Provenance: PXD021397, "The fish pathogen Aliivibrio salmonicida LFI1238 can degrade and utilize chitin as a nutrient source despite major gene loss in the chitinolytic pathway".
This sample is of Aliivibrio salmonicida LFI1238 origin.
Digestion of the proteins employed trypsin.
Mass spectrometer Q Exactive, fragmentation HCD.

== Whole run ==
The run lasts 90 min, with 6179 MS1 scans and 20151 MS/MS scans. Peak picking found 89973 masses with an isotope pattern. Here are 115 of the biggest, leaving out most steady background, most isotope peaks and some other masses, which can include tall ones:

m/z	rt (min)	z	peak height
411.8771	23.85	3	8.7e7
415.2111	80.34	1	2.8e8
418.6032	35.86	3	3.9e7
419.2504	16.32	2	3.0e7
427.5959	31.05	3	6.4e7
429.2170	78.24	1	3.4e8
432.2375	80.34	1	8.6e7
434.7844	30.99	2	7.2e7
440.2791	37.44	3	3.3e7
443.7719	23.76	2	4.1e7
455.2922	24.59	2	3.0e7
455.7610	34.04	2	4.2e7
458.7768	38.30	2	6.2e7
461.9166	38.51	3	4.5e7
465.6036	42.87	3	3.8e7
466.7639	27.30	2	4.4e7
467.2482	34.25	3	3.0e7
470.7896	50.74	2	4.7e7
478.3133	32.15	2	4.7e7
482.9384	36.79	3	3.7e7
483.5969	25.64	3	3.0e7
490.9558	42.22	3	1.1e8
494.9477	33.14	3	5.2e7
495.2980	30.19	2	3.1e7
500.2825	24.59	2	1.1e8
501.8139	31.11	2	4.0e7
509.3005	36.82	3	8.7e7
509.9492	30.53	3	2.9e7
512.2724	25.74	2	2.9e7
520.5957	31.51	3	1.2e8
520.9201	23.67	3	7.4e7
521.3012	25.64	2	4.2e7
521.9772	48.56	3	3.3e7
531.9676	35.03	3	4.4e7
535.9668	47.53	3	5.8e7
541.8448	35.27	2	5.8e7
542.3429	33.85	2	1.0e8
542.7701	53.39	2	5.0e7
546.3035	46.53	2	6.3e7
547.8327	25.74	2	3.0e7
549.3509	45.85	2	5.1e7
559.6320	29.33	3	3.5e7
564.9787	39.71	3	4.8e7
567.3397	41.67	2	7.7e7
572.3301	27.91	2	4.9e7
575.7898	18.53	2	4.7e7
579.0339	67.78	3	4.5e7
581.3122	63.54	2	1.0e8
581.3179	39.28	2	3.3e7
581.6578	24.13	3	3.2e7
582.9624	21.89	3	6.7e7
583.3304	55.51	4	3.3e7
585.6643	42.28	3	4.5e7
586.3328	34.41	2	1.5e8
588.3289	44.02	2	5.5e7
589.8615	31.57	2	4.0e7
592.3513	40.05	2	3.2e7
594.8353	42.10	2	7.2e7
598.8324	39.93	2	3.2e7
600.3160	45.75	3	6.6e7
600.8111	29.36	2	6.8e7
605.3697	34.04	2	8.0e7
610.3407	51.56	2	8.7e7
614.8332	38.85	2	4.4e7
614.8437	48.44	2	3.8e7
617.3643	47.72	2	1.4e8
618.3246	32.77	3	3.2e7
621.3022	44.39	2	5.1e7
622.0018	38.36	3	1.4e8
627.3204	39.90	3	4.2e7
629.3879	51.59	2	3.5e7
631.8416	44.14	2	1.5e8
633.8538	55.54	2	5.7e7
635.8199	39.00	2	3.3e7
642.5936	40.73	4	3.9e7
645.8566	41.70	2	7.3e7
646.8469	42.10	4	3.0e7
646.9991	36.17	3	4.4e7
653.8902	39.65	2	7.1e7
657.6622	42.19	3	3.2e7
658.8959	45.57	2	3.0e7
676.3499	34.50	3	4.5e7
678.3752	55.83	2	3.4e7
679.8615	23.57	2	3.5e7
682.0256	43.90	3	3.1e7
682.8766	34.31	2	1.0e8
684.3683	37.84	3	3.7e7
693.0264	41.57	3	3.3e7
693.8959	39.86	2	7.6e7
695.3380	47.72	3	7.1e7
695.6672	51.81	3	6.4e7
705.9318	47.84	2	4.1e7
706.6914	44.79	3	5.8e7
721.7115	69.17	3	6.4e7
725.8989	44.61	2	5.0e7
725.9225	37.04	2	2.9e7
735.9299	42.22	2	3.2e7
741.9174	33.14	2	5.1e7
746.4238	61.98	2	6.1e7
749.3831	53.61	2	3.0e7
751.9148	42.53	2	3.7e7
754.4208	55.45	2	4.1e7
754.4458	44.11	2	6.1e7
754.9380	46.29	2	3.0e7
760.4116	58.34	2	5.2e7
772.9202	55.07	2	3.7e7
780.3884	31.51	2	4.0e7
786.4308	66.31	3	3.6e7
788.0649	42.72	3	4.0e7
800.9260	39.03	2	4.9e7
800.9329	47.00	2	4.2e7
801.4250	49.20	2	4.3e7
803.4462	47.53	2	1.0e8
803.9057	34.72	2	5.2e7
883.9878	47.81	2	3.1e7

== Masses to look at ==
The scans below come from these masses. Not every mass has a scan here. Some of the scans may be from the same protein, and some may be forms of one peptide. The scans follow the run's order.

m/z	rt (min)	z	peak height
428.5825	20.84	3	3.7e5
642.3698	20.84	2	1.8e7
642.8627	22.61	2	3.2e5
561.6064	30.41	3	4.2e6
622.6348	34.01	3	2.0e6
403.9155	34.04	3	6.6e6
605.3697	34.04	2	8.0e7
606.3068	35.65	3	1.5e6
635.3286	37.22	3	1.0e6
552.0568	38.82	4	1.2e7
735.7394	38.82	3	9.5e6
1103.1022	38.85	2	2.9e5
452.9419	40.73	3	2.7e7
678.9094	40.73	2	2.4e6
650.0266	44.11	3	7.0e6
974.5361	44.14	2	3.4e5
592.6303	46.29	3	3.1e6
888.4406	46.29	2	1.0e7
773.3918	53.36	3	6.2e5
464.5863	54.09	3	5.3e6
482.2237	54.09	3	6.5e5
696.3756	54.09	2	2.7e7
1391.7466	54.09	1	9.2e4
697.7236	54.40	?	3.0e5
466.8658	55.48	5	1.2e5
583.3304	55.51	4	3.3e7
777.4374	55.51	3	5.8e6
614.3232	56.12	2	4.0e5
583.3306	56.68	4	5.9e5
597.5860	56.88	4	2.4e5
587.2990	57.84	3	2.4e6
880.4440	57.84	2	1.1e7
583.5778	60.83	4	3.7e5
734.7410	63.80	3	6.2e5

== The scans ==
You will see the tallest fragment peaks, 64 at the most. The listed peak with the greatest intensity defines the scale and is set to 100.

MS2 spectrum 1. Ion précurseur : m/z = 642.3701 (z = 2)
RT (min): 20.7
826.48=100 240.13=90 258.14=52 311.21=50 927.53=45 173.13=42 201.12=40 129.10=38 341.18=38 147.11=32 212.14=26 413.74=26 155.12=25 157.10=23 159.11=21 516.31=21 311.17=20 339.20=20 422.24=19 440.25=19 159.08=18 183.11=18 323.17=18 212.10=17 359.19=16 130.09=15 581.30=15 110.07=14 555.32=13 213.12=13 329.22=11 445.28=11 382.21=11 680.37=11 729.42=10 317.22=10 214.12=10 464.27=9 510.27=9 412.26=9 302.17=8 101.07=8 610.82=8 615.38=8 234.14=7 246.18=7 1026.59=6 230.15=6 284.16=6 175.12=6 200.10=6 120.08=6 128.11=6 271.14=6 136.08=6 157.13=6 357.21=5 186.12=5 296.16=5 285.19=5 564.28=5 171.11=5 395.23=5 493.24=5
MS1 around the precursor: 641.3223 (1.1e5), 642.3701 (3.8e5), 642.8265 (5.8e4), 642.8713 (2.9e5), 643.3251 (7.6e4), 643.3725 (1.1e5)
What it could be: {"VGTVTPNVAQAVK": "secure, 99%"}
Source protein: Large ribosomal subunit protein uL1 (rplA, B6ENR6)
Annotation:
m/z 147.11: y1
m/z 246.18: y2
m/z 317.22: y3
m/z 445.28: y4
m/z 516.31: y5
m/z 615.38: y6
m/z 729.42: y7
m/z 826.48: y8
m/z 413.74: y8++
m/z 927.53: y9
m/z 464.27: y9++
m/z 1026.59: y10
m/z 157.10: b2
m/z 258.14: b3
m/z 357.21: b4
m/z 555.32: b6
m/z 130.09: y1-NH3
m/z 240.13: b3-H2O
m/z 339.20: b4-H2O
m/z 440.25: b5-H2O
m/z 129.10: a2
m/z 230.15: a3
m/z 329.22: a4
m/z 159.08: internal-GT
m/z 171.11: internal-VA
m/z 173.13: internal-TV-CO
m/z 183.11: internal-TV-H2O
m/z 186.12: internal-NV-CO
m/z 200.10: internal-AQ
m/z 201.12: internal-TV
m/z 212.10: internal-PN
m/z 214.12: internal-NV
m/z 271.14: internal-AQA
m/z 284.16: internal-TVT-H2O
m/z 302.17: internal-TVT
m/z 311.17: internal-PNV
m/z 359.19: internal-GTVT
m/z 382.21: internal-PNVA
m/z 510.27: internal-PNVAQ
m/z 581.30: internal-PNVAQA
m/z 101.07: immonium Q

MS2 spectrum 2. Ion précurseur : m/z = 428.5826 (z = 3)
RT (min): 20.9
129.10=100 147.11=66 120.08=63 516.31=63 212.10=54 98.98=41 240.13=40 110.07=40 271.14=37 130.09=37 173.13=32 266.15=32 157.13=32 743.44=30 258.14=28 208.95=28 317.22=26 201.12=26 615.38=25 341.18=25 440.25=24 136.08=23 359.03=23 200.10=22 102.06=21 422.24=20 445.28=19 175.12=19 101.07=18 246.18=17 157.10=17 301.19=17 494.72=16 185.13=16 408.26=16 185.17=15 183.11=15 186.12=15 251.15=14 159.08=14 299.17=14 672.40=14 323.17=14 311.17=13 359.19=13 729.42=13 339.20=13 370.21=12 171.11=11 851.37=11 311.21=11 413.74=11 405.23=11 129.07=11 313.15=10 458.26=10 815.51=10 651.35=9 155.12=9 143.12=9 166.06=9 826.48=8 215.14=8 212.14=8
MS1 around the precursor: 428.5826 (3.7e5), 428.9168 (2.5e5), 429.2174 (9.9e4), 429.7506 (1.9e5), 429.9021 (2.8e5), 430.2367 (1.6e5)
Same neutral mass as scan 1, in a different charge state and at about the same time. Recurring here: scan 1's y2, y3, y4, y5, y6, y7, y8 and y8++.
What it could be: {"VGTVTPNVAQAVK": "secure, 99%"}
Source protein: Large ribosomal subunit protein uL1 (rplA, B6ENR6)
Annotation:
m/z 147.11: y1
m/z 246.18: y2
m/z 317.22: y3
m/z 445.28: y4
m/z 516.31: y5
m/z 615.38: y6
m/z 729.42: y7
m/z 826.48: y8
m/z 413.74: y8++
m/z 157.10: b2
m/z 258.14: b3
m/z 458.26: b5
m/z 130.09: y1-NH3
m/z 405.23: y8-NH3++
m/z 240.13: b3-H2O
m/z 339.20: b4-H2O
m/z 440.25: b5-H2O
m/z 651.35: b7-H2O
m/z 129.10: a2
m/z 271.14: internal-AQA
m/z 299.17: internal-VAQ
m/z 311.17: internal-PNV
m/z 313.15: internal-TPN
m/z 359.19: internal-GTVT
m/z 370.21: internal-VAQA
m/z 101.07: immonium Q

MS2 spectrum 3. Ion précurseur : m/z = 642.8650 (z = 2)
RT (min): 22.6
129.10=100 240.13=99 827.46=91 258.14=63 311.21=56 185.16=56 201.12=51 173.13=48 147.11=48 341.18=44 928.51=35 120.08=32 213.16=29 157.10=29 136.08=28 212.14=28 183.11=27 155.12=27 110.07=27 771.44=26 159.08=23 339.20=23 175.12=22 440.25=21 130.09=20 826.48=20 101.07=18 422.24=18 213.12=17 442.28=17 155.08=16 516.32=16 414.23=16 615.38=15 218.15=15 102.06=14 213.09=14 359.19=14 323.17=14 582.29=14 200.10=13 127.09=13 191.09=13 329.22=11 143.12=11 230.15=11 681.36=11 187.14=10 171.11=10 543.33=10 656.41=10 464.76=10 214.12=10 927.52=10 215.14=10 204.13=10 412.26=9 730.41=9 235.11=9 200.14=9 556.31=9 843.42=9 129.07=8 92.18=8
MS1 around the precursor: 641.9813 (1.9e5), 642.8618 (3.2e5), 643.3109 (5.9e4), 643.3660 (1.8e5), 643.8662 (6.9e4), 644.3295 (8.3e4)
Relative to scan 2, the neutral mass is about 0.99 Da heavier. Recurring here: scan 2's b2, b3, y1, y5 and y6. Moved by the same mass, divided by the ion's charge: that scan's y7 to 730.41, y8 to 827.46, y8++ to 414.23.
What it could be: {"VGTVTPN(deam)VAQAVK": "probable, 95%"}
Source protein: Large ribosomal subunit protein uL1 (rplA, B6ENR6)
Annotation:
m/z 147.11: y1
m/z 516.32: y5
m/z 615.38: y6
m/z 730.41: y7
m/z 827.46: y8
m/z 414.23: y8++
m/z 928.51: y9
m/z 464.76: y9++
m/z 157.10: b2
m/z 258.14: b3
m/z 130.09: y1-NH3
m/z 240.13: b3-H2O
m/z 339.20: b4-H2O
m/z 440.25: b5-H2O
m/z 129.10: a2
m/z 230.15: a3
m/z 143.12: internal-VA-CO
m/z 159.08: internal-GT
m/z 171.11: internal-VA
m/z 173.13: internal-TV-CO
m/z 183.11: internal-TV-H2O
m/z 200.10: internal-AQ
m/z 201.12: internal-TV
m/z 213.09: internal-PN(deam)
m/z 359.19: internal-GTVT
m/z 582.29: internal-PN(deam)VAQA
m/z 101.07: immonium Q

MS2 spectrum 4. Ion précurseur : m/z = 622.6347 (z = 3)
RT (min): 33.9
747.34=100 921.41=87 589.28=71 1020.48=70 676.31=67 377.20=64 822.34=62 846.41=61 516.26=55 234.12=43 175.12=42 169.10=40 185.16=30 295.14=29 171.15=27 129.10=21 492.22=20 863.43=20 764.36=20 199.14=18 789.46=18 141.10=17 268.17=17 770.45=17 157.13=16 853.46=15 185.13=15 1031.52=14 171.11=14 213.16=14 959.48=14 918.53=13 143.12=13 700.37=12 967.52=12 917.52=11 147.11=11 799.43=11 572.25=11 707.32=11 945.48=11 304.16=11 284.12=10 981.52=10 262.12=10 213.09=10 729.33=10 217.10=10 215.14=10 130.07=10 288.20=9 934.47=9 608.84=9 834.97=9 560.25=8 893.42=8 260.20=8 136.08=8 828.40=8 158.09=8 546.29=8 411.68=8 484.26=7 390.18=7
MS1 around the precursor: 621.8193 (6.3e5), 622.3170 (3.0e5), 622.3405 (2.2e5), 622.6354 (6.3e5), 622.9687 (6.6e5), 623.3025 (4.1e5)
What it could be: {"KGEMNFDVVVASPDAMR": "secure, 99%"}
Source protein: Large ribosomal subunit protein uL1 (rplA, B6ENR6)
Annotation:
m/z 175.12: y1
m/z 377.20: y3
m/z 492.22: y4
m/z 589.28: y5
m/z 295.14: y5++
m/z 676.31: y6
m/z 747.34: y7
m/z 846.41: y8
m/z 945.48: y9
m/z 560.25: b5
m/z 707.32: b6
m/z 822.34: b7
m/z 411.68: b7++
m/z 921.41: b8
m/z 1020.48: b9
m/z 158.09: y1-NH3
m/z 572.25: y5-NH3
m/z 729.33: y7-H2O
m/z 828.40: y8-H2O
m/z 169.10: b2-NH3
m/z 893.42: a8
m/z 143.12: internal-VA-CO
m/z 171.11: internal-VA
m/z 171.15: internal-VV-CO
m/z 199.14: internal-VV
m/z 213.09: internal-PD
m/z 234.12: internal-NF-CO
m/z 262.12: internal-NF
m/z 284.12: internal-PDA
Likely co-fragmented peptide: VLPAVAM(ox)LEER (2+), giving b2 213.16, y2 304.16, y6 764.36, y7 863.43, y8 934.47, y9 1031.52

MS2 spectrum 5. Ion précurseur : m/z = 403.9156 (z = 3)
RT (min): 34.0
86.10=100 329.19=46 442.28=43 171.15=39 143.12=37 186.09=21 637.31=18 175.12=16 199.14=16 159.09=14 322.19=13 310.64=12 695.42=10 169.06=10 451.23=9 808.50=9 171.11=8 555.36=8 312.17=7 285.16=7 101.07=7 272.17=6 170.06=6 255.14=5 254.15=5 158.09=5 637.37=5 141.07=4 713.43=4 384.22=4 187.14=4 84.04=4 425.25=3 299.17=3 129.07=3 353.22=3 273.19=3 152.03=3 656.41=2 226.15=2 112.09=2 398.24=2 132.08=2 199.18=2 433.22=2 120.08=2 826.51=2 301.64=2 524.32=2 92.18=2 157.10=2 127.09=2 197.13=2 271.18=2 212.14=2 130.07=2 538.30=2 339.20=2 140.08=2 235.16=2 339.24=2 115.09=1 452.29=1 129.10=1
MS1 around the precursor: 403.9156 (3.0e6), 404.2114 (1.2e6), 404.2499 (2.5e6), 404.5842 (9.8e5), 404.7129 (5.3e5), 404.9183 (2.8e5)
What it could be: {"VVGQLGTILGPR": "secure, 99%"}
Source protein: Large ribosomal subunit protein uL1 (rplA, B6ENR6)
Annotation:
m/z 175.12: y1
m/z 272.17: y2
m/z 329.19: y3
m/z 442.28: y4
m/z 555.36: y5
m/z 656.41: y6
m/z 713.43: y7
m/z 826.51: y8
m/z 199.14: b2
m/z 384.22: b4
m/z 158.09: y1-NH3
m/z 255.14: y2-NH3
m/z 312.17: y3-NH3
m/z 425.25: y4-NH3
m/z 695.42: y7-H2O
m/z 808.50: y8-H2O
m/z 637.37: b7-H2O
m/z 171.15: a2
m/z 398.24: parent-NH3+++
m/z 129.10: internal-VG-CO
m/z 143.12: internal-LG-CO
m/z 157.10: internal-VG
m/z 171.11: internal-LG
m/z 186.09: internal-GQ
m/z 285.16: internal-VGQ
m/z 299.17: internal-GQL
m/z 84.04: immonium Q-NH3
m/z 86.10: immonium L/I
m/z 101.07: immonium Q
m/z 112.09: immonium R-NH3

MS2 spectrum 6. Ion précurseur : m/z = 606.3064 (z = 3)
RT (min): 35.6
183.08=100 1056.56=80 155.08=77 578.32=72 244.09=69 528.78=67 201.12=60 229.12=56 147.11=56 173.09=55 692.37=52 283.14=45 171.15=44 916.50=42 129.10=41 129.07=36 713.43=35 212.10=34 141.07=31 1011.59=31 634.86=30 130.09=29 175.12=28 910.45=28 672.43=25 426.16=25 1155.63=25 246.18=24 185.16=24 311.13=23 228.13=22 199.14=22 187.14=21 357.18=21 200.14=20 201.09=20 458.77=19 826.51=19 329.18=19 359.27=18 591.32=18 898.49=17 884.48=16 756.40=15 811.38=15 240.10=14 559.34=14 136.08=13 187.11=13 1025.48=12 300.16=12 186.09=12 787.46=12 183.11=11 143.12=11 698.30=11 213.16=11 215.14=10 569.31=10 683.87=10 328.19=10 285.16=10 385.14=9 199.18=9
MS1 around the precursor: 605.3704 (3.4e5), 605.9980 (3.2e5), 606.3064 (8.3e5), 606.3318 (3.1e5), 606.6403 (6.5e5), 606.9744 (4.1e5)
What it could be: unknown

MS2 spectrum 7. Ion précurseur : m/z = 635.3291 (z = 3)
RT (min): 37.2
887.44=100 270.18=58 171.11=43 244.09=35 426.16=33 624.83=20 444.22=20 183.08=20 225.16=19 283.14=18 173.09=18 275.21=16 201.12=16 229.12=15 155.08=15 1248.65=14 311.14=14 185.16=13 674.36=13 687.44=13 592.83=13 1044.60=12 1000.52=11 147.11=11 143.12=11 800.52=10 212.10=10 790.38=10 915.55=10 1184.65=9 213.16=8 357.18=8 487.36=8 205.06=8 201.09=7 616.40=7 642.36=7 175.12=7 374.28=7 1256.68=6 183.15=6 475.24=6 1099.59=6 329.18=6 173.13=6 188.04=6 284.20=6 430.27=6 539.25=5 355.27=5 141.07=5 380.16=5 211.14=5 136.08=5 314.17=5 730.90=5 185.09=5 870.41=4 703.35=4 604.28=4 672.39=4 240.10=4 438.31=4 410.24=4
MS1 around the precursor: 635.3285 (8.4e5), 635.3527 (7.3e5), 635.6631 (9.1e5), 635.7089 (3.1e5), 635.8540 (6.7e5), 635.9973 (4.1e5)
What it could be: {"EAGADLVGM(ox)EDLAELVKK": "secure, 99%"}
Source protein: Large ribosomal subunit protein uL1 (rplA, B6ENR6)
Annotation:
m/z 147.11: y1
m/z 275.21: y2
m/z 374.28: y3
m/z 487.36: y4
m/z 616.40: y5
m/z 687.44: y6
m/z 800.52: y7
m/z 915.55: y8
m/z 1044.60: y9
m/z 1248.65: y11
m/z 624.83: y11++
m/z 674.36: y12++
m/z 730.90: y13++
m/z 201.09: b2
m/z 1184.65: y11-CH4SO
m/z 592.83: y11-CH4SO++
m/z 642.36: y12-CH4SO++
m/z 183.08: b2-H2O
m/z 240.10: b3-H2O
m/z 311.14: b4-H2O
m/z 426.16: b5-H2O
m/z 539.25: b6-H2O
m/z 173.09: a2
m/z 244.09: internal-GAD
m/z 314.17: internal-LAE
m/z 357.18: internal-GADL
Likely co-fragmented peptide: VAVLPSVEWNR (2+), giving b2 171.11, y1 175.12, b3 270.18, y3 475.24, y4 604.28, y5 703.35, y6 790.38, y7 887.44, y8 1000.52, y9 1099.59

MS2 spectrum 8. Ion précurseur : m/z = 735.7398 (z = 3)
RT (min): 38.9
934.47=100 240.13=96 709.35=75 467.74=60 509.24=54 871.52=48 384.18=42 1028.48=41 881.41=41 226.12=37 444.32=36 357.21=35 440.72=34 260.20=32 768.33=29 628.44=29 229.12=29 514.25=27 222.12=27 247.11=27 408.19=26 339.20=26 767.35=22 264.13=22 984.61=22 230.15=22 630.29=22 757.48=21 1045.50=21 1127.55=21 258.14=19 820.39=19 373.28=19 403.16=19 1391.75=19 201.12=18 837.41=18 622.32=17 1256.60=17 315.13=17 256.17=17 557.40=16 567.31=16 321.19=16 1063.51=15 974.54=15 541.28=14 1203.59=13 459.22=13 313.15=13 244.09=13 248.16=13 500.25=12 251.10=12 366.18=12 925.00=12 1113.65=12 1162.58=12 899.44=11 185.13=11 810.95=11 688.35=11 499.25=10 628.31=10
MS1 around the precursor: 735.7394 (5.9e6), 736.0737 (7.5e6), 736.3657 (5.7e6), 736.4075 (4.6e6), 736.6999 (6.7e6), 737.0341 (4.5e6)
What it could be: {"EKVEVTKDYEINEAIALLK": "secure, 99%"}
Source protein: Large ribosomal subunit protein uL1 (rplA, B6ENR6)
Annotation:
m/z 260.20: y2
m/z 373.28: y3
m/z 444.32: y4
m/z 557.40: y5
m/z 628.44: y6
m/z 757.48: y7
m/z 871.52: y8
m/z 984.61: y9
m/z 1113.65: y10
m/z 1391.75: y12
m/z 810.95: y14++
m/z 925.00: y16++
m/z 974.54: y17++
m/z 258.14: b2
m/z 357.21: b3
m/z 240.13: b2-H2O
m/z 339.20: b3-H2O
m/z 567.31: b5-H2O
m/z 1203.59: b10-H2O
m/z 230.15: a2
m/z 256.17: internal-AIA
m/z 315.13: internal-NEA
Likely co-fragmented peptide: QYQLDHLFVEPQSITC(cam)TK (3+), giving y2 248.16, y3 408.19, y4 509.24, y5 622.32, y6 709.35, y7 837.41, y8 934.47, b8 1045.50, y9 1063.51, y10 1162.58

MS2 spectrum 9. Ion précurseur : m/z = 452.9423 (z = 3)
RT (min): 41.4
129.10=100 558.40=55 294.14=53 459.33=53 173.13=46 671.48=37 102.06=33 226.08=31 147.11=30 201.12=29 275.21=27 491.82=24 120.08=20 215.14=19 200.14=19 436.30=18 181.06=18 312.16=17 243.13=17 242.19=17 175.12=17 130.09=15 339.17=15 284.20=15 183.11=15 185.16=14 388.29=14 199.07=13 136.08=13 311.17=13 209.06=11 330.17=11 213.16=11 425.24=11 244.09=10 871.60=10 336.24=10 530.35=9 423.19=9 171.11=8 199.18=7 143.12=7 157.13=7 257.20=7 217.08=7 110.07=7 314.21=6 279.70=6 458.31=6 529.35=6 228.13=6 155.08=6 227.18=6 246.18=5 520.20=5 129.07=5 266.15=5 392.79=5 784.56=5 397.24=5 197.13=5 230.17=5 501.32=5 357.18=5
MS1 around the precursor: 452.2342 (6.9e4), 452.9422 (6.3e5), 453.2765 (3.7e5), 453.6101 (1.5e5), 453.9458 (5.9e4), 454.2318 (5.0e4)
What it could be: {"ENLESLLVALKK": "secure, 99%"}
Source protein: Large ribosomal subunit protein uL1 (rplA, B6ENR6)
Annotation:
m/z 147.11: y1
m/z 275.21: y2
m/z 388.29: y3
m/z 459.33: y4
m/z 230.17: y4++
m/z 558.40: y5
m/z 279.70: y5++
m/z 671.48: y6
m/z 336.24: y6++
m/z 784.56: y7
m/z 392.79: y7++
m/z 871.60: y8
m/z 436.30: y8++
m/z 244.09: b2
m/z 357.18: b3
m/z 129.10: y1-H2O
m/z 130.09: y1-NH3
m/z 257.20: y2-H2O
m/z 491.82: y9-H2O++
m/z 226.08: b2-H2O
m/z 339.17: b3-H2O
m/z 102.06: a1
m/z 284.20: internal-LVA
m/z 312.16: internal-LES-H2O
m/z 314.21: internal-SLL
m/z 330.17: internal-LES

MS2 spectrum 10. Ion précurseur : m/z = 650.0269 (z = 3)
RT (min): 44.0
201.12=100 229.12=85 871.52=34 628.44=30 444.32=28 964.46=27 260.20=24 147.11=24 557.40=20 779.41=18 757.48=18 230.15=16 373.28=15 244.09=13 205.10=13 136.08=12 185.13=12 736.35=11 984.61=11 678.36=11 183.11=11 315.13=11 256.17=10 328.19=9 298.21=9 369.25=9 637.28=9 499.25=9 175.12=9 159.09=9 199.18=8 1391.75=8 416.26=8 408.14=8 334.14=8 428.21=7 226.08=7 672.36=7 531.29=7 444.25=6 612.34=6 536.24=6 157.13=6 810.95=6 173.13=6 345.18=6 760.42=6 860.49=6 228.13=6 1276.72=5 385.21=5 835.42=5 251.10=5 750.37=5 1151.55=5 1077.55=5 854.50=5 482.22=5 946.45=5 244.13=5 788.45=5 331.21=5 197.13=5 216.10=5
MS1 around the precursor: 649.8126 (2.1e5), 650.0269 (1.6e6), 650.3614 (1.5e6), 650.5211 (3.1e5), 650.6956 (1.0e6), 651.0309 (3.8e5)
Compared with scan 8, this peptide measures about 257.14 Da lighter. Shared peaks include that scan's y4, y5, y6, y7, y8, y9, y12 and y14++.
What it could be: {"VEVTKDYEINEAIALLK": "secure, 99%"}
Source protein: Large ribosomal subunit protein uL1 (rplA, B6ENR6)
Annotation:
m/z 147.11: y1
m/z 260.20: y2
m/z 373.28: y3
m/z 444.32: y4
m/z 557.40: y5
m/z 628.44: y6
m/z 757.48: y7
m/z 871.52: y8
m/z 984.61: y9
m/z 1276.72: y11
m/z 1391.75: y12
m/z 760.42: y13++
m/z 810.95: y14++
m/z 860.49: y15++
m/z 229.12: b2
m/z 328.19: b3
m/z 672.36: b6
m/z 835.42: b7
m/z 964.46: b8
m/z 1077.55: b9
m/z 854.50: y8-NH3
m/z 946.45: b8-H2O
m/z 201.12: a2
m/z 157.13: internal-AI-CO
m/z 185.13: internal-AI
m/z 216.10: internal-NE-CO
m/z 226.08: internal-NE-H2O
m/z 228.13: internal-IN
m/z 230.15: internal-TK
m/z 244.09: internal-NE
m/z 244.13: internal-KD
m/z 256.17: internal-AIA
m/z 298.21: internal-IAL
m/z 315.13: internal-NEA
m/z 345.18: internal-TKD
m/z 369.25: internal-AIAL
m/z 385.21: internal-EAIA
m/z 408.14: internal-DYE
m/z 428.21: internal-INEA
m/z 444.25: internal-VTKD
m/z 536.24: internal-KDYE
m/z 136.08: immonium Y

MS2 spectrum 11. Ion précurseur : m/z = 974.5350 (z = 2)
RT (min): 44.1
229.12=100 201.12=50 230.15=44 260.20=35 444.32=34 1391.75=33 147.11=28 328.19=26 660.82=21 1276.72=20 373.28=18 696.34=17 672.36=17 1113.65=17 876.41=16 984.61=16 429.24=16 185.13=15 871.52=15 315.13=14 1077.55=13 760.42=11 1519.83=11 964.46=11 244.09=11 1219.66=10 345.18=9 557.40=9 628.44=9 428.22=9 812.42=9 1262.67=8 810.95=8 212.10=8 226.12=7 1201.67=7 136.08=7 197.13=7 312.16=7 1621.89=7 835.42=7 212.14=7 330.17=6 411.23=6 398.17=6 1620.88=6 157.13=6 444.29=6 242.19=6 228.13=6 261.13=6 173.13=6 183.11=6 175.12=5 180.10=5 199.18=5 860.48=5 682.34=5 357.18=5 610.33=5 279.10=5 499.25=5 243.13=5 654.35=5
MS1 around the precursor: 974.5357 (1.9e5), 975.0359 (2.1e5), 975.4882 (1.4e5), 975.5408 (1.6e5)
The same neutral mass as scan 10, in a different charge state and at about the same time. Recurring here: scan 10's y6, y8, y9, y11, y12, y13++, y14++ and y15++.
What it could be: {"VEVTKDYEINEAIALLK": "secure, 99%"}
Source protein: Large ribosomal subunit protein uL1 (rplA, B6ENR6)
Annotation:
m/z 147.11: y1
m/z 260.20: y2
m/z 373.28: y3
m/z 444.32: y4
m/z 557.40: y5
m/z 628.44: y6
m/z 871.52: y8
m/z 984.61: y9
m/z 1113.65: y10
m/z 1276.72: y11
m/z 1391.75: y12
m/z 1519.83: y13
m/z 760.42: y13++
m/z 1620.88: y14
m/z 810.95: y14++
m/z 860.48: y15++
m/z 229.12: b2
m/z 328.19: b3
m/z 429.24: b4
m/z 672.36: b6
m/z 835.42: b7
m/z 964.46: b8
m/z 1077.55: b9
m/z 660.82: b11++
m/z 696.34: b12++
m/z 242.19: y2-H2O
m/z 411.23: b4-H2O
m/z 654.35: b6-H2O
m/z 201.12: a2
m/z 157.13: internal-AI-CO
m/z 185.13: internal-AI
m/z 212.14: internal-TK-H2O
m/z 228.13: internal-IN
m/z 230.15: internal-TK
m/z 243.13: internal-EI
m/z 244.09: internal-NE
m/z 279.10: internal-DY
m/z 312.16: internal-EVT-H2O
m/z 315.13: internal-NEA
m/z 330.17: internal-EVT
m/z 345.18: internal-TKD
m/z 357.18: internal-EIN
m/z 428.22: internal-INEA
m/z 136.08: immonium Y
m/z 1621.89: y14 M+1

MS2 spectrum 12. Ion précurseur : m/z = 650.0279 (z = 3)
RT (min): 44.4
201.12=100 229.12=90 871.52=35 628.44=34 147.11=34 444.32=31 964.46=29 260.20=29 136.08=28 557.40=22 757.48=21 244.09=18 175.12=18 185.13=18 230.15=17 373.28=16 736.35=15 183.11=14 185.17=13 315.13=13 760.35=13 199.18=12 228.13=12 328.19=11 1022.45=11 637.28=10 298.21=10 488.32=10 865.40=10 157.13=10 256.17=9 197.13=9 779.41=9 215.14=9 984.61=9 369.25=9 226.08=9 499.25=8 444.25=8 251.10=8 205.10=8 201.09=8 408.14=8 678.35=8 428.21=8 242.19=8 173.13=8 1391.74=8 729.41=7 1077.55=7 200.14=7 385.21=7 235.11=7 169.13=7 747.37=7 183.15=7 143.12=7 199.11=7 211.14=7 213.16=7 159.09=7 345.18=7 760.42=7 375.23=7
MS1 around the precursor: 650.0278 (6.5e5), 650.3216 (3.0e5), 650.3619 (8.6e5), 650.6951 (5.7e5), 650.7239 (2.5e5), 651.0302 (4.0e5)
Same precursor as scan 10 and at about the same time. Recurring here: scan 10's y4, y5, y6, y7, y8, y9, y12 and y13++.
What it could be: {"VEVTKDYEINEAIALLK": "secure, 99%"}
Source protein: Large ribosomal subunit protein uL1 (rplA, B6ENR6)
Annotation:
m/z 147.11: y1
m/z 260.20: y2
m/z 373.28: y3
m/z 444.32: y4
m/z 557.40: y5
m/z 628.44: y6
m/z 757.48: y7
m/z 871.52: y8
m/z 984.61: y9
m/z 1391.74: y12
m/z 760.42: y13++
m/z 229.12: b2
m/z 328.19: b3
m/z 964.46: b8
m/z 1077.55: b9
m/z 242.19: y2-H2O
m/z 201.12: a2
m/z 157.13: internal-AI-CO
m/z 185.13: internal-AI
m/z 200.14: internal-IN-CO
m/z 201.09: internal-EA
m/z 226.08: internal-NE-H2O
m/z 228.13: internal-IN
m/z 230.15: internal-TK
m/z 244.09: internal-NE
m/z 256.17: internal-AIA
m/z 298.21: internal-IAL
m/z 315.13: internal-NEA
m/z 345.18: internal-TKD
m/z 369.25: internal-AIAL
m/z 385.21: internal-EAIA
m/z 408.14: internal-DYE
m/z 428.21: internal-INEA
m/z 444.25: internal-VTKD
m/z 136.08: immonium Y

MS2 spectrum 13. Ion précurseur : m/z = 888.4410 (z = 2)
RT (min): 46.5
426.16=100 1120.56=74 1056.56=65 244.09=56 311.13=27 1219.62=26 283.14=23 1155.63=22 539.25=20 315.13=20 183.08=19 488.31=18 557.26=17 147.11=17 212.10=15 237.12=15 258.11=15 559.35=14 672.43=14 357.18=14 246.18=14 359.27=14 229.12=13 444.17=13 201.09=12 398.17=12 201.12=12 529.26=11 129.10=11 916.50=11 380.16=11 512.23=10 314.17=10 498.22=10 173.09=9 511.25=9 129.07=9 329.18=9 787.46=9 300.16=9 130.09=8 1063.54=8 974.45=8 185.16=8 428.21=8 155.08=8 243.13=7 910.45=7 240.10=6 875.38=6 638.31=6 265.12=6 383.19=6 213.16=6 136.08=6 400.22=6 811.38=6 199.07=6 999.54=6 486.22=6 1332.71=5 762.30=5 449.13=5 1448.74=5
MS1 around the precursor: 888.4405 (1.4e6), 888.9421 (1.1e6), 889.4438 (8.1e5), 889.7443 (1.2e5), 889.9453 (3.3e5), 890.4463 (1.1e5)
Compared with scan 7, the neutral mass is about 128.10 Da lighter. Recurring here: that scan's b2 and y1. Shifted by that mass: that scan's y3 to 246.18 (y2 here), y4 to 359.27 (y3 here), y5 to 488.31 (y4 here), y6 to 559.35 (y5 here), y7 to 672.43 (y6 here).
What it could be: {"EAGADLVGM(ox)EDLAELVK": "secure, 99%"}
Source protein: Large ribosomal subunit protein uL1 (rplA, B6ENR6)
Annotation:
m/z 147.11: y1
m/z 246.18: y2
m/z 359.27: y3
m/z 488.31: y4
m/z 559.35: y5
m/z 672.43: y6
m/z 787.46: y7
m/z 916.50: y8
m/z 1063.54: y9
m/z 1120.56: y10
m/z 1219.62: y11
m/z 1332.71: y12
m/z 201.09: b2
m/z 258.11: b3
m/z 444.17: b5
m/z 557.26: b6
m/z 129.10: y1-H2O
m/z 130.09: y1-NH3
m/z 999.54: y9-CH4SO
m/z 1056.56: y10-CH4SO
m/z 1155.63: y11-CH4SO
m/z 183.08: b2-H2O
m/z 240.10: b3-H2O
m/z 311.13: b4-H2O
m/z 426.16: b5-H2O
m/z 539.25: b6-H2O
m/z 638.31: b7-H2O
m/z 173.09: a2
m/z 529.26: a6
m/z 129.07: internal-AG
m/z 185.16: internal-LV-CO
m/z 201.12: internal-DL-CO
m/z 213.16: internal-LV
m/z 229.12: internal-DL
m/z 243.13: internal-EL
m/z 244.09: internal-GAD
m/z 300.16: internal-ADL
m/z 314.17: internal-LAE
m/z 315.13: internal-AGAD
m/z 357.18: internal-GADL
m/z 449.13: internal-GM(ox)ED

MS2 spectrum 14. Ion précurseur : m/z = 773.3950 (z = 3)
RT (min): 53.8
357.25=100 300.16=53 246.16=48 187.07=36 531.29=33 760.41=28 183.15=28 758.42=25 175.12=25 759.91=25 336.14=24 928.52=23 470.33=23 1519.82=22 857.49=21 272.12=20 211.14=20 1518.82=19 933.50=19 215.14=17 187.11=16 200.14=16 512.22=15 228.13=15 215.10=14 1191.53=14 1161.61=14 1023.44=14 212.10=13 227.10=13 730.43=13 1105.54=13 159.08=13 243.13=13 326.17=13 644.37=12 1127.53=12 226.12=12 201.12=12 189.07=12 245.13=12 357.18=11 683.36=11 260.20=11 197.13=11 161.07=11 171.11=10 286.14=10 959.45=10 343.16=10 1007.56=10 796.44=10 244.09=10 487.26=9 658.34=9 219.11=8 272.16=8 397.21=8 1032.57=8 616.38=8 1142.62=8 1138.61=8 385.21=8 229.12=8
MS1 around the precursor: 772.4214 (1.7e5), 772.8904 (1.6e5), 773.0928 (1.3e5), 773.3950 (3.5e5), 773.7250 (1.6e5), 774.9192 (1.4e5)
What it could be: {"ELATANFNESVDVAVNLGIDAR": "probable, 90%"}
Source protein: Large ribosomal subunit protein uL1 (rplA, B6ENR6)
Annotation:
m/z 175.12: y1
m/z 246.16: y2
m/z 531.29: y5
m/z 644.37: y6
m/z 758.42: y7
m/z 857.49: y8
m/z 928.52: y9
m/z 1142.62: y11
m/z 243.13: b2
m/z 397.21: b4-H2O
m/z 215.14: a2
m/z 286.14: internal-DVA
m/z 300.16: internal-IDA
m/z 357.18: internal-GIDA
m/z 385.21: internal-VDVA
Likely co-fragmented peptide: GMFAM(ox)MNYLLPLK (2+), giving b2 189.07, y2 260.20, b3 336.14, y3 357.25, y4 470.33, y9 1138.61

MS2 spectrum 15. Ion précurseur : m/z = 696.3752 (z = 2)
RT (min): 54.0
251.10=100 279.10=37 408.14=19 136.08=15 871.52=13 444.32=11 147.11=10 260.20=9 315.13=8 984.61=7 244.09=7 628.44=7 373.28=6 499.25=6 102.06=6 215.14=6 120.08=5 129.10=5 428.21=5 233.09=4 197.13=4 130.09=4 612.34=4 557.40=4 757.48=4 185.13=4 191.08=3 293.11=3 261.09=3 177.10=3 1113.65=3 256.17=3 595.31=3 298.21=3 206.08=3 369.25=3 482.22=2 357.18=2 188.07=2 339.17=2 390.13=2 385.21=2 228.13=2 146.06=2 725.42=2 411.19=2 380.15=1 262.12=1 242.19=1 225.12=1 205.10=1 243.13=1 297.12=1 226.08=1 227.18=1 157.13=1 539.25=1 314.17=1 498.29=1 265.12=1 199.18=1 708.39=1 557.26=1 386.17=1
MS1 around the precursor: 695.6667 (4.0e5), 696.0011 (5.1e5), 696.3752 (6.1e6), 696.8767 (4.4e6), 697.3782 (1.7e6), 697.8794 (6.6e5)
Against scan 11, the neutral mass is about 556.32 Da lighter. Shared peaks include that scan's y2, y3, y4, y5, y6, y8, y9 and y10. Shifted by that mass: scan 11's b7 to 279.10 (b2 here), b8 to 408.14 (b3 here).
What it could be: {"DYEINEAIALLK": "secure, 99%"}
Source protein: Large ribosomal subunit protein uL1 (rplA, B6ENR6)
Annotation:
m/z 147.11: y1
m/z 260.20: y2
m/z 373.28: y3
m/z 444.32: y4
m/z 557.40: y5
m/z 628.44: y6
m/z 757.48: y7
m/z 871.52: y8
m/z 984.61: y9
m/z 1113.65: y10
m/z 279.10: b2
m/z 408.14: b3
m/z 129.10: y1-H2O
m/z 130.09: y1-NH3
m/z 242.19: y2-H2O
m/z 261.09: b2-H2O
m/z 390.13: b3-H2O
m/z 251.10: a2
m/z 380.15: a3
m/z 157.13: internal-AI-CO
m/z 185.13: internal-AI
m/z 199.18: internal-LL-CO
m/z 215.14: internal-EI-CO
m/z 225.12: internal-EI-H2O
m/z 226.08: internal-NE-H2O
m/z 227.18: internal-LL
m/z 228.13: internal-IN
m/z 243.13: internal-EI
m/z 244.09: internal-NE
m/z 256.17: internal-AIA
m/z 265.12: internal-YE-CO
m/z 293.11: internal-YE
m/z 297.12: internal-NEA-H2O
m/z 298.21: internal-IAL
m/z 314.17: internal-EAI
m/z 315.13: internal-NEA
m/z 339.17: internal-EIN-H2O
m/z 357.18: internal-EIN
m/z 369.25: internal-AIAL
m/z 385.21: internal-EAIA
m/z 428.21: internal-INEA
m/z 102.06: immonium E
m/z 136.08: immonium Y

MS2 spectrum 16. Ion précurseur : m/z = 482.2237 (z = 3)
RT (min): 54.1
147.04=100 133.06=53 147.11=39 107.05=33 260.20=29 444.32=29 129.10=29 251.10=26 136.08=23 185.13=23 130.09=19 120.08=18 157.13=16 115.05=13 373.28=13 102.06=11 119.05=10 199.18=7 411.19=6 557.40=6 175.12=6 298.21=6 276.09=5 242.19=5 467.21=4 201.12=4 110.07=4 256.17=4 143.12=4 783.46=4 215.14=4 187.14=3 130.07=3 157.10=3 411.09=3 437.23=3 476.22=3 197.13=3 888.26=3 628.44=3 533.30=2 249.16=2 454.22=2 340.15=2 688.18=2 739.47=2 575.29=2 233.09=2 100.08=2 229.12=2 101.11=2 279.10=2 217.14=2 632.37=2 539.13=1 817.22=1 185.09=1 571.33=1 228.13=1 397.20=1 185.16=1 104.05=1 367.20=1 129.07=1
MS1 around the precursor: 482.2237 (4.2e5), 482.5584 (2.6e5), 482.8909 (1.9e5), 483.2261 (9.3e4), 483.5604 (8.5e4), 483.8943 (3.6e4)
Compared with scan 15, this peptide measures about 52.91 Da heavier. Recurring here: that scan's b2, y1, y2, y3, y4, y5 and y6.
What it could be: {"DYEINEAIALLK with an iron(III) ion in place of three protons (+52.911 Da) (unlocalised)": "probable, 90%"}
Source protein: Large ribosomal subunit protein uL1 (rplA, B6ENR6)
Annotation:
m/z 147.11: y1
m/z 260.20: y2
m/z 373.28: y3
m/z 187.14: y3++
m/z 444.32: y4
m/z 557.40: y5
m/z 628.44: y6
m/z 279.10: b2
m/z 688.18: b5
m/z 817.22: b6
m/z 888.26: b7
m/z 129.10: y1-H2O
m/z 130.09: y1-NH3
m/z 242.19: y2-H2O
m/z 739.47: y7-H2O
m/z 251.10: a2
m/z 476.22: parent-H2O+++
m/z 256.17: internal-AIA
m/z 298.21: internal-IAL
m/z 539.13: internal-E(fe)INE
m/z 101.11: immonium K
m/z 102.06: immonium E
m/z 136.08: immonium Y

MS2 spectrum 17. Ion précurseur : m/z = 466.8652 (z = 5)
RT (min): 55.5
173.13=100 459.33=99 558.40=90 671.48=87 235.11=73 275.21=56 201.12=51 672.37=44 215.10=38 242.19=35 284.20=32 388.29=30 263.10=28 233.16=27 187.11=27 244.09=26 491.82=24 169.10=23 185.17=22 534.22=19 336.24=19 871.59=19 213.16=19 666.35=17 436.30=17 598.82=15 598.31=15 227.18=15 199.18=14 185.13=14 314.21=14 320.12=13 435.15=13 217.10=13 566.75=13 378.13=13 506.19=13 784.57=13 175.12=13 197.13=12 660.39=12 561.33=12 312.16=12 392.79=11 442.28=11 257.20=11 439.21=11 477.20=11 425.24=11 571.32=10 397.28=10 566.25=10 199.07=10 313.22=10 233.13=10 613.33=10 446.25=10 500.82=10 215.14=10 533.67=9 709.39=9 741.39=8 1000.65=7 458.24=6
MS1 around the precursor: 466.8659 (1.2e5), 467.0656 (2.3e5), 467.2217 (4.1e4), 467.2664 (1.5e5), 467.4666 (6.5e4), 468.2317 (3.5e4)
Against scan 9, this peptide measures about 973.48 Da heavier. Shared peaks include scan 9's y4, y5, y6, y6++, y7, y7++, y8 and y8++.
What it could be: {"VDFDGAQLKENLESLLVALKK": "secure, 99%"}
Source protein: Large ribosomal subunit protein uL1 (rplA, B6ENR6)
Annotation:
m/z 275.21: y2
m/z 388.29: y3
m/z 459.33: y4
m/z 558.40: y5
m/z 671.48: y6
m/z 336.24: y6++
m/z 784.57: y7
m/z 392.79: y7++
m/z 871.59: y8
m/z 436.30: y8++
m/z 1000.65: y9
m/z 500.82: y9++
m/z 215.10: b2
m/z 477.20: b4
m/z 534.22: b5
m/z 257.20: y2-H2O
m/z 491.82: y9-H2O++
m/z 187.11: a2
m/z 244.09: internal-DGA
m/z 284.20: internal-LVA
m/z 313.22: internal-ALK
m/z 314.21: internal-SLL
m/z 320.12: internal-FDG
m/z 378.13: internal-DFD
m/z 397.28: internal-LLVA
m/z 435.15: internal-DFDG

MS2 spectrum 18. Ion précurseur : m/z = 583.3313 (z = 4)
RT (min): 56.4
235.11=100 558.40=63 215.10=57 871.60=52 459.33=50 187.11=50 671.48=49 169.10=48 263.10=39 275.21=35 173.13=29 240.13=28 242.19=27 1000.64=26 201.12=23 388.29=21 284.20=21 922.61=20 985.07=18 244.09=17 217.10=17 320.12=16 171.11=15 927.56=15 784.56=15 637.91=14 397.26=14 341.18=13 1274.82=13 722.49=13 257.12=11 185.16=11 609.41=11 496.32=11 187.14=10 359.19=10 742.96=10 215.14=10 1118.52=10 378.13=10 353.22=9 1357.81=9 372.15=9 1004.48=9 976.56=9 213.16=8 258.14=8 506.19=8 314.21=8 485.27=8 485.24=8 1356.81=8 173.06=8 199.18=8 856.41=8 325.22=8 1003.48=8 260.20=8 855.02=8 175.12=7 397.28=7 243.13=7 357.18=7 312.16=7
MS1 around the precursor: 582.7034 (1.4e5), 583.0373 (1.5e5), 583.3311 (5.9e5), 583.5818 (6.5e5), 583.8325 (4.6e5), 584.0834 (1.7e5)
The same neutral mass as scan 17, in a different charge state. Shared peaks include scan 17's y2, y3, y4, y5, y6, y7, y8 and y9.
What it could be: {"VDFDGAQLKENLESLLVALKK": "secure, 99%"}
Source protein: Large ribosomal subunit protein uL1 (rplA, B6ENR6)
Annotation:
m/z 275.21: y2
m/z 388.29: y3
m/z 459.33: y4
m/z 558.40: y5
m/z 671.48: y6
m/z 784.56: y7
m/z 871.60: y8
m/z 1000.64: y9
m/z 1356.81: y12
m/z 742.96: y13++
m/z 927.56: y17++
m/z 985.07: y18++
m/z 215.10: b2
m/z 855.02: y15-NH3++
m/z 976.56: y18-NH3++
m/z 187.11: a2
m/z 171.11: internal-VA
m/z 173.06: internal-DG
m/z 173.13: internal-SL-CO
m/z 185.16: internal-LV-CO
m/z 201.12: internal-SL
m/z 213.16: internal-LV
m/z 215.14: internal-LE-CO
m/z 235.11: internal-DF-CO
m/z 240.13: internal-KE-H2O
m/z 242.19: internal-LK
m/z 243.13: internal-LE
m/z 244.09: internal-EN
m/z 257.12: internal-GAQ
m/z 258.14: internal-KE
m/z 263.10: internal-DF
m/z 284.20: internal-LVA
m/z 314.21: internal-SLL
m/z 320.12: internal-FDG
m/z 357.18: internal-ENL
m/z 372.15: internal-DGAQ
m/z 378.13: internal-DFD
m/z 397.28: internal-LLVA
m/z 485.27: internal-LKEN
m/z 1357.81: y12 M+1

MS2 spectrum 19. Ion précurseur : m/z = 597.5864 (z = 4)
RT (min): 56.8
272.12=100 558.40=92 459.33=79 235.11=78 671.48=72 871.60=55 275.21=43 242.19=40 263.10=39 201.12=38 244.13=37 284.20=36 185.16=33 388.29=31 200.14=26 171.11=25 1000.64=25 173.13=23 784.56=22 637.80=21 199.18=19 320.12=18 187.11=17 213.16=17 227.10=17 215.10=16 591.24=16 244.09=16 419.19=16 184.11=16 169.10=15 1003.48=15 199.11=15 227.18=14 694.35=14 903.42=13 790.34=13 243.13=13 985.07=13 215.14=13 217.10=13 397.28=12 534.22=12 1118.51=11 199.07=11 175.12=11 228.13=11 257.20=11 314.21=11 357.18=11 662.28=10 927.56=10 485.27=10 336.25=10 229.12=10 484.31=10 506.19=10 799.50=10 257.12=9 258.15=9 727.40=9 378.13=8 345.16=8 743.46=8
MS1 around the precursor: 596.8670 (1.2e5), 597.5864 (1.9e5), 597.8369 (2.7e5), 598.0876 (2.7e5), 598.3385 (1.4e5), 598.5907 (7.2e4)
Relative to scan 18, the neutral mass is about 57.02 Da heavier. The peaks in common include scan 18's y4, y5, y6, y7, y8, y9, y17++ and y18++. Moved by the same mass: scan 18's b2 to 272.12.
What it could be: {"(cam)-VDFDGAQLKENLESLLVALKK": "favoured, 65%"}
Source protein: Large ribosomal subunit protein uL1 (rplA, B6ENR6), if the peptide is right
Annotation:
m/z 275.21: y2
m/z 388.29: y3
m/z 459.33: y4
m/z 558.40: y5
m/z 671.48: y6
m/z 336.25: y6++
m/z 784.56: y7
m/z 871.60: y8
m/z 1000.64: y9
m/z 799.50: y14++
m/z 927.56: y17++
m/z 985.07: y18++
m/z 272.12: b2
m/z 419.19: b3
m/z 534.22: b4
m/z 591.24: b5
m/z 662.28: b6
m/z 790.34: b7
m/z 903.42: b8
m/z 637.80: b11++
m/z 694.35: b12++
m/z 257.20: y2-H2O
m/z 244.13: a2
m/z 171.11: internal-VA
m/z 173.13: internal-SL-CO
m/z 185.16: internal-LV-CO
m/z 199.18: internal-LL-CO
m/z 200.14: internal-NL-CO
m/z 201.12: internal-SL
m/z 213.16: internal-LV
m/z 215.14: internal-LE-CO
m/z 227.18: internal-LL
m/z 228.13: internal-NL
m/z 235.11: internal-DF-CO
m/z 242.19: internal-LK
m/z 243.13: internal-LE
m/z 244.09: internal-EN
m/z 257.12: internal-GAQ
m/z 258.15: internal-KE
m/z 263.10: internal-DF
m/z 284.20: internal-LVA
m/z 314.21: internal-SLL
m/z 320.12: internal-FDG
m/z 357.18: internal-ENL
m/z 378.13: internal-DFD
m/z 397.28: internal-LLVA
m/z 485.27: internal-LKEN

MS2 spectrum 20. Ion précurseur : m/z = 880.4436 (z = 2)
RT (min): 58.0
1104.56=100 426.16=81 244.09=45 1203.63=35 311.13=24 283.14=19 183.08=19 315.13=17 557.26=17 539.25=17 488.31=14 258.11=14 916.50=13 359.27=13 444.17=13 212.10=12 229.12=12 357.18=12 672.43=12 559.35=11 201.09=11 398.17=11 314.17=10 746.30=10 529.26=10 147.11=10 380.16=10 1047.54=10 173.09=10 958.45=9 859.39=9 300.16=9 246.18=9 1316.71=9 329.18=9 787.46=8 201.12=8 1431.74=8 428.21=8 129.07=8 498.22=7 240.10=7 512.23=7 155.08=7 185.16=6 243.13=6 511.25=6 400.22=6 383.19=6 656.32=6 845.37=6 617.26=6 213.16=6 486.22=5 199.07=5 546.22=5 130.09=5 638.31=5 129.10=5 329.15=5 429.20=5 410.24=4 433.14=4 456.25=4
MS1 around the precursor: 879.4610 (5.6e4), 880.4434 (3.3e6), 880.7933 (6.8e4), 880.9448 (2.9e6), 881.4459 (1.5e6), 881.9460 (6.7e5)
Against scan 13, the neutral mass is about 15.99 Da lighter. Shared peaks include scan 13's y1, y2, y3, y4, y5, y6, y7 and y8. Moved by the same mass: scan 13's y9 to 1047.54, y10 to 1104.56, y11 to 1203.63, y12 to 1316.71.
What it could be: {"EAGADLVGMEDLAELVK": "secure, 99%"}
Source protein: Large ribosomal subunit protein uL1 (rplA, B6ENR6)
Annotation:
m/z 147.11: y1
m/z 246.18: y2
m/z 359.27: y3
m/z 488.31: y4
m/z 559.35: y5
m/z 672.43: y6
m/z 787.46: y7
m/z 916.50: y8
m/z 1047.54: y9
m/z 1104.56: y10
m/z 1203.63: y11
m/z 1316.71: y12
m/z 1431.74: y13
m/z 201.09: b2
m/z 258.11: b3
m/z 329.15: b4
m/z 444.17: b5
m/z 557.26: b6
m/z 656.32: b7
m/z 129.10: y1-H2O
m/z 130.09: y1-NH3
m/z 183.08: b2-H2O
m/z 240.10: b3-H2O
m/z 311.13: b4-H2O
m/z 426.16: b5-H2O
m/z 539.25: b6-H2O
m/z 638.31: b7-H2O
m/z 173.09: a2
m/z 529.26: a6
m/z 129.07: internal-AG
m/z 185.16: internal-LV-CO
m/z 201.12: internal-DL-CO
m/z 213.16: internal-LV
m/z 229.12: internal-DL
m/z 243.13: internal-EL
m/z 244.09: internal-GAD
m/z 300.16: internal-ADL
m/z 314.17: internal-LAE
m/z 315.13: internal-AGAD
m/z 357.18: internal-GADL
m/z 429.20: internal-EDLA
m/z 433.14: internal-GMED

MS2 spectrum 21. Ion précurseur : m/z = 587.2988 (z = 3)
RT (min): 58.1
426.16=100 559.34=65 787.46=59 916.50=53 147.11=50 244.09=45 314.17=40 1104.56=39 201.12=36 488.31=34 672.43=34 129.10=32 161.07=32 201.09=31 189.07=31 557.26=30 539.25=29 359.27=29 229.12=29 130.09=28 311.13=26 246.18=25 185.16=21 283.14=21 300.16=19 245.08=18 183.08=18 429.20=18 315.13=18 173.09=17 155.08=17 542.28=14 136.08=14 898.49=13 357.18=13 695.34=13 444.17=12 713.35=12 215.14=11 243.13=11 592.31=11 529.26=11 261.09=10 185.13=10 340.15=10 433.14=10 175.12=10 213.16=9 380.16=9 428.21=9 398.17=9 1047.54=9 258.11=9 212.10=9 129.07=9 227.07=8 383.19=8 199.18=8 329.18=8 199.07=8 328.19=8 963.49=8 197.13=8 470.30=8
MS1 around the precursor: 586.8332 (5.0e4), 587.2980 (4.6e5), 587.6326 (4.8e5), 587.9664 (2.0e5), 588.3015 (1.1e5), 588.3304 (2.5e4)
The same neutral mass as scan 20, in a different charge state and at about the same time. Recurring here: that scan's y3, y4, y5, y6, y7, y8, y9 and y10.
What it could be: {"EAGADLVGMEDLAELVK": "secure, 99%"}
Source protein: Large ribosomal subunit protein uL1 (rplA, B6ENR6)
Annotation:
m/z 147.11: y1
m/z 246.18: y2
m/z 359.27: y3
m/z 488.31: y4
m/z 559.34: y5
m/z 672.43: y6
m/z 787.46: y7
m/z 916.50: y8
m/z 1047.54: y9
m/z 1104.56: y10
m/z 201.09: b2
m/z 258.11: b3
m/z 444.17: b5
m/z 557.26: b6
m/z 713.35: b8
m/z 129.10: y1-H2O
m/z 130.09: y1-NH3
m/z 470.30: y4-H2O
m/z 898.49: y8-H2O
m/z 183.08: b2-H2O
m/z 311.13: b4-H2O
m/z 426.16: b5-H2O
m/z 539.25: b6-H2O
m/z 695.34: b8-H2O
m/z 173.09: a2
m/z 529.26: a6
m/z 129.07: internal-AG
m/z 161.07: internal-GM-CO
m/z 185.13: internal-LA
m/z 185.16: internal-LV-CO
m/z 189.07: internal-GM
m/z 201.12: internal-DL-CO
m/z 213.16: internal-LV
m/z 215.14: internal-EL-CO
m/z 227.07: internal-ED-H2O
m/z 229.12: internal-DL
m/z 243.13: internal-EL
m/z 244.09: internal-GAD
m/z 245.08: internal-ED
m/z 261.09: internal-ME
m/z 300.16: internal-ADL
m/z 314.17: internal-LAE
m/z 315.13: internal-AGAD
m/z 328.19: internal-DLV
m/z 357.18: internal-GADL
m/z 429.20: internal-EDLA
m/z 433.14: internal-GMED

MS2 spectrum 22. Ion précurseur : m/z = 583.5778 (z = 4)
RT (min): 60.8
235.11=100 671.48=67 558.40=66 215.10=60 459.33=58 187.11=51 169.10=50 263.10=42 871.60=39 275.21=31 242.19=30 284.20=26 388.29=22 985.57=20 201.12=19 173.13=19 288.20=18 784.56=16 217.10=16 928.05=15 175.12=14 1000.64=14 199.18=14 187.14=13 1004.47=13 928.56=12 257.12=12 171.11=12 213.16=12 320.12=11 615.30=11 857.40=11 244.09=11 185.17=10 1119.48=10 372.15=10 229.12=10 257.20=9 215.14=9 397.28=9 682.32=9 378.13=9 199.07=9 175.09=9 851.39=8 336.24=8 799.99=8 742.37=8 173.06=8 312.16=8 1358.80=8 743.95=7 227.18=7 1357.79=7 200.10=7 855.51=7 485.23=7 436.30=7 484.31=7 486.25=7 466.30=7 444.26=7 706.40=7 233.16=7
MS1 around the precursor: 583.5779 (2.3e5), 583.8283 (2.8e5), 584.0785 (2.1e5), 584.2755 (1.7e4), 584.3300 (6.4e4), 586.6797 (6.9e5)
Relative to scan 18, this peptide measures about 0.99 Da heavier. Recurring here: scan 18's y2, y3, y4, y5, y6, y7, y8 and y9. Shifted by that mass, divided by the ion's charge: that scan's y12 to 1357.79, y17++ to 928.05, y18++ to 985.57.
What it could be: {"VDFDGAQLKEN(deam)LESLLVALKK": "probable, 90%"}
Source protein: Large ribosomal subunit protein uL1 (rplA, B6ENR6)
Annotation:
m/z 275.21: y2
m/z 388.29: y3
m/z 459.33: y4
m/z 558.40: y5
m/z 671.48: y6
m/z 336.24: y6++
m/z 784.56: y7
m/z 871.60: y8
m/z 436.30: y8++
m/z 1000.64: y9
m/z 1357.79: y12
m/z 799.99: y14++
m/z 928.05: y17++
m/z 985.57: y18++
m/z 706.40: y19+++
m/z 215.10: b2
m/z 257.20: y2-H2O
m/z 855.51: y15-NH3++
m/z 187.11: a2
m/z 171.11: internal-VA
m/z 173.06: internal-DG
m/z 173.13: internal-SL-CO
m/z 185.17: internal-LV-CO
m/z 199.18: internal-LL-CO
m/z 200.10: internal-AQ
m/z 201.12: internal-SL
m/z 213.16: internal-LV
m/z 227.18: internal-LL
m/z 229.12: internal-N(deam)L
m/z 235.11: internal-DF-CO
m/z 242.19: internal-LK
m/z 244.09: internal-DGA
m/z 257.12: internal-GAQ
m/z 263.10: internal-DF
m/z 284.20: internal-LVA
m/z 320.12: internal-FDG
m/z 372.15: internal-DGAQ
m/z 378.13: internal-DFD
m/z 397.28: internal-LLVA
m/z 486.25: internal-LKEN(deam)
m/z 1358.80: y12 M+1

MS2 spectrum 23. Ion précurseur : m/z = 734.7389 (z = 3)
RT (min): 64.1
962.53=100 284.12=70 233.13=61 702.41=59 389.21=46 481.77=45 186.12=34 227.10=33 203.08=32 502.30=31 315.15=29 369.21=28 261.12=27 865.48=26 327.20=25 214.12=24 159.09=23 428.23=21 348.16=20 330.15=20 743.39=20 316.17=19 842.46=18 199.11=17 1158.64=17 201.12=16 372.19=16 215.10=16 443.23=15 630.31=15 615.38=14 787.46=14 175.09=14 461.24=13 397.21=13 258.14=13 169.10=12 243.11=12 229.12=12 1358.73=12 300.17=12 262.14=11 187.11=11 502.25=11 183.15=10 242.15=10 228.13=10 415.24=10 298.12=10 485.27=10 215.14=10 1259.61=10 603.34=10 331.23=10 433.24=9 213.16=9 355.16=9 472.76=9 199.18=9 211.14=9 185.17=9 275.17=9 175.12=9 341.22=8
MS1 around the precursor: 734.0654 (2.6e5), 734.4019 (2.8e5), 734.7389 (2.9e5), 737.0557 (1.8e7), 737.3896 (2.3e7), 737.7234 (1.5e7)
What it could be: {"VDFDGAQLKENLESLLVALK": "uncertain, 55%"}
Source protein: Large ribosomal subunit protein uL1 (rplA, B6ENR6), if the peptide is right
Annotation:
m/z 331.23: y3
m/z 215.10: b2
m/z 187.11: a2

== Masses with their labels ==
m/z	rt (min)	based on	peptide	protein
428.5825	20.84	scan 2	VGTVTPNVAQAVK	rplA
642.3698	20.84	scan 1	VGTVTPNVAQAVK	rplA
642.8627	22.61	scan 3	VGTVTPN(deam)VAQAVK	rplA
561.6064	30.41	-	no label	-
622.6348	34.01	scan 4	KGEMNFDVVVASPDAMR	rplA
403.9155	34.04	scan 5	VVGQLGTILGPR	rplA
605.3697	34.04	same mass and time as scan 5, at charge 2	VVGQLGTILGPR	rplA
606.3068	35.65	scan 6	no label	-
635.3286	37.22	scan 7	EAGADLVGM(ox)EDLAELVKK	rplA
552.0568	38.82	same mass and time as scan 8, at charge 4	EKVEVTKDYEINEAIALLK	rplA
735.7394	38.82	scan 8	EKVEVTKDYEINEAIALLK	rplA
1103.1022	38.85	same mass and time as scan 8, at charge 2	EKVEVTKDYEINEAIALLK	rplA
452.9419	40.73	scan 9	ENLESLLVALKK	rplA
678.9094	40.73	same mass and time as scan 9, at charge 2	ENLESLLVALKK	rplA
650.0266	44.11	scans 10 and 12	VEVTKDYEINEAIALLK	rplA
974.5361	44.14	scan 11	VEVTKDYEINEAIALLK	rplA
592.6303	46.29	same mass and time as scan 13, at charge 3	EAGADLVGM(ox)EDLAELVK	rplA
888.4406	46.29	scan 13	EAGADLVGM(ox)EDLAELVK	rplA
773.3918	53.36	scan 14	ELATANFNESVDVAVNLGIDAR	rplA
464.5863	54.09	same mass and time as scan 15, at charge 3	DYEINEAIALLK	rplA
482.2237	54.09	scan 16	DYEINEAIALLK with an iron(III) ion in place of three protons (+52.911 Da); the site is not settled	rplA
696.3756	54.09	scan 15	DYEINEAIALLK	rplA
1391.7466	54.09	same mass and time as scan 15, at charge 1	DYEINEAIALLK	rplA
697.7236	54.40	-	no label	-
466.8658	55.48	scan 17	VDFDGAQLKENLESLLVALKK	rplA
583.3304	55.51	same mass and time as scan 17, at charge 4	VDFDGAQLKENLESLLVALKK	rplA
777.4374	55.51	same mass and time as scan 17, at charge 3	VDFDGAQLKENLESLLVALKK	rplA
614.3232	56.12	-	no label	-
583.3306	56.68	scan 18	VDFDGAQLKENLESLLVALKK	rplA
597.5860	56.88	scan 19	(cam)-VDFDGAQLKENLESLLVALKK (uncertain)	rplA, if the peptide is right
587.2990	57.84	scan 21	EAGADLVGMEDLAELVK	rplA
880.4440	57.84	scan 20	EAGADLVGMEDLAELVK	rplA
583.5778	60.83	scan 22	VDFDGAQLKEN(deam)LESLLVALKK	rplA
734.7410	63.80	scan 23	VDFDGAQLKENLESLLVALK (uncertain)	rplA, if the peptide is right

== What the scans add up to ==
- Scans 1, 2, 3, 4, 5, 7, 8, 9, 10, 11, 12, 13, 14, 15, 16, 17, 18, 20, 21 and 22: 11 peptides of Large ribosomal subunit protein uL1 (rplA, B6ENR6). These scans cover residues 13-53, 89-134, 142-154 and 178-198 of its 234 residues. Scans 19 and 23 may belong here too.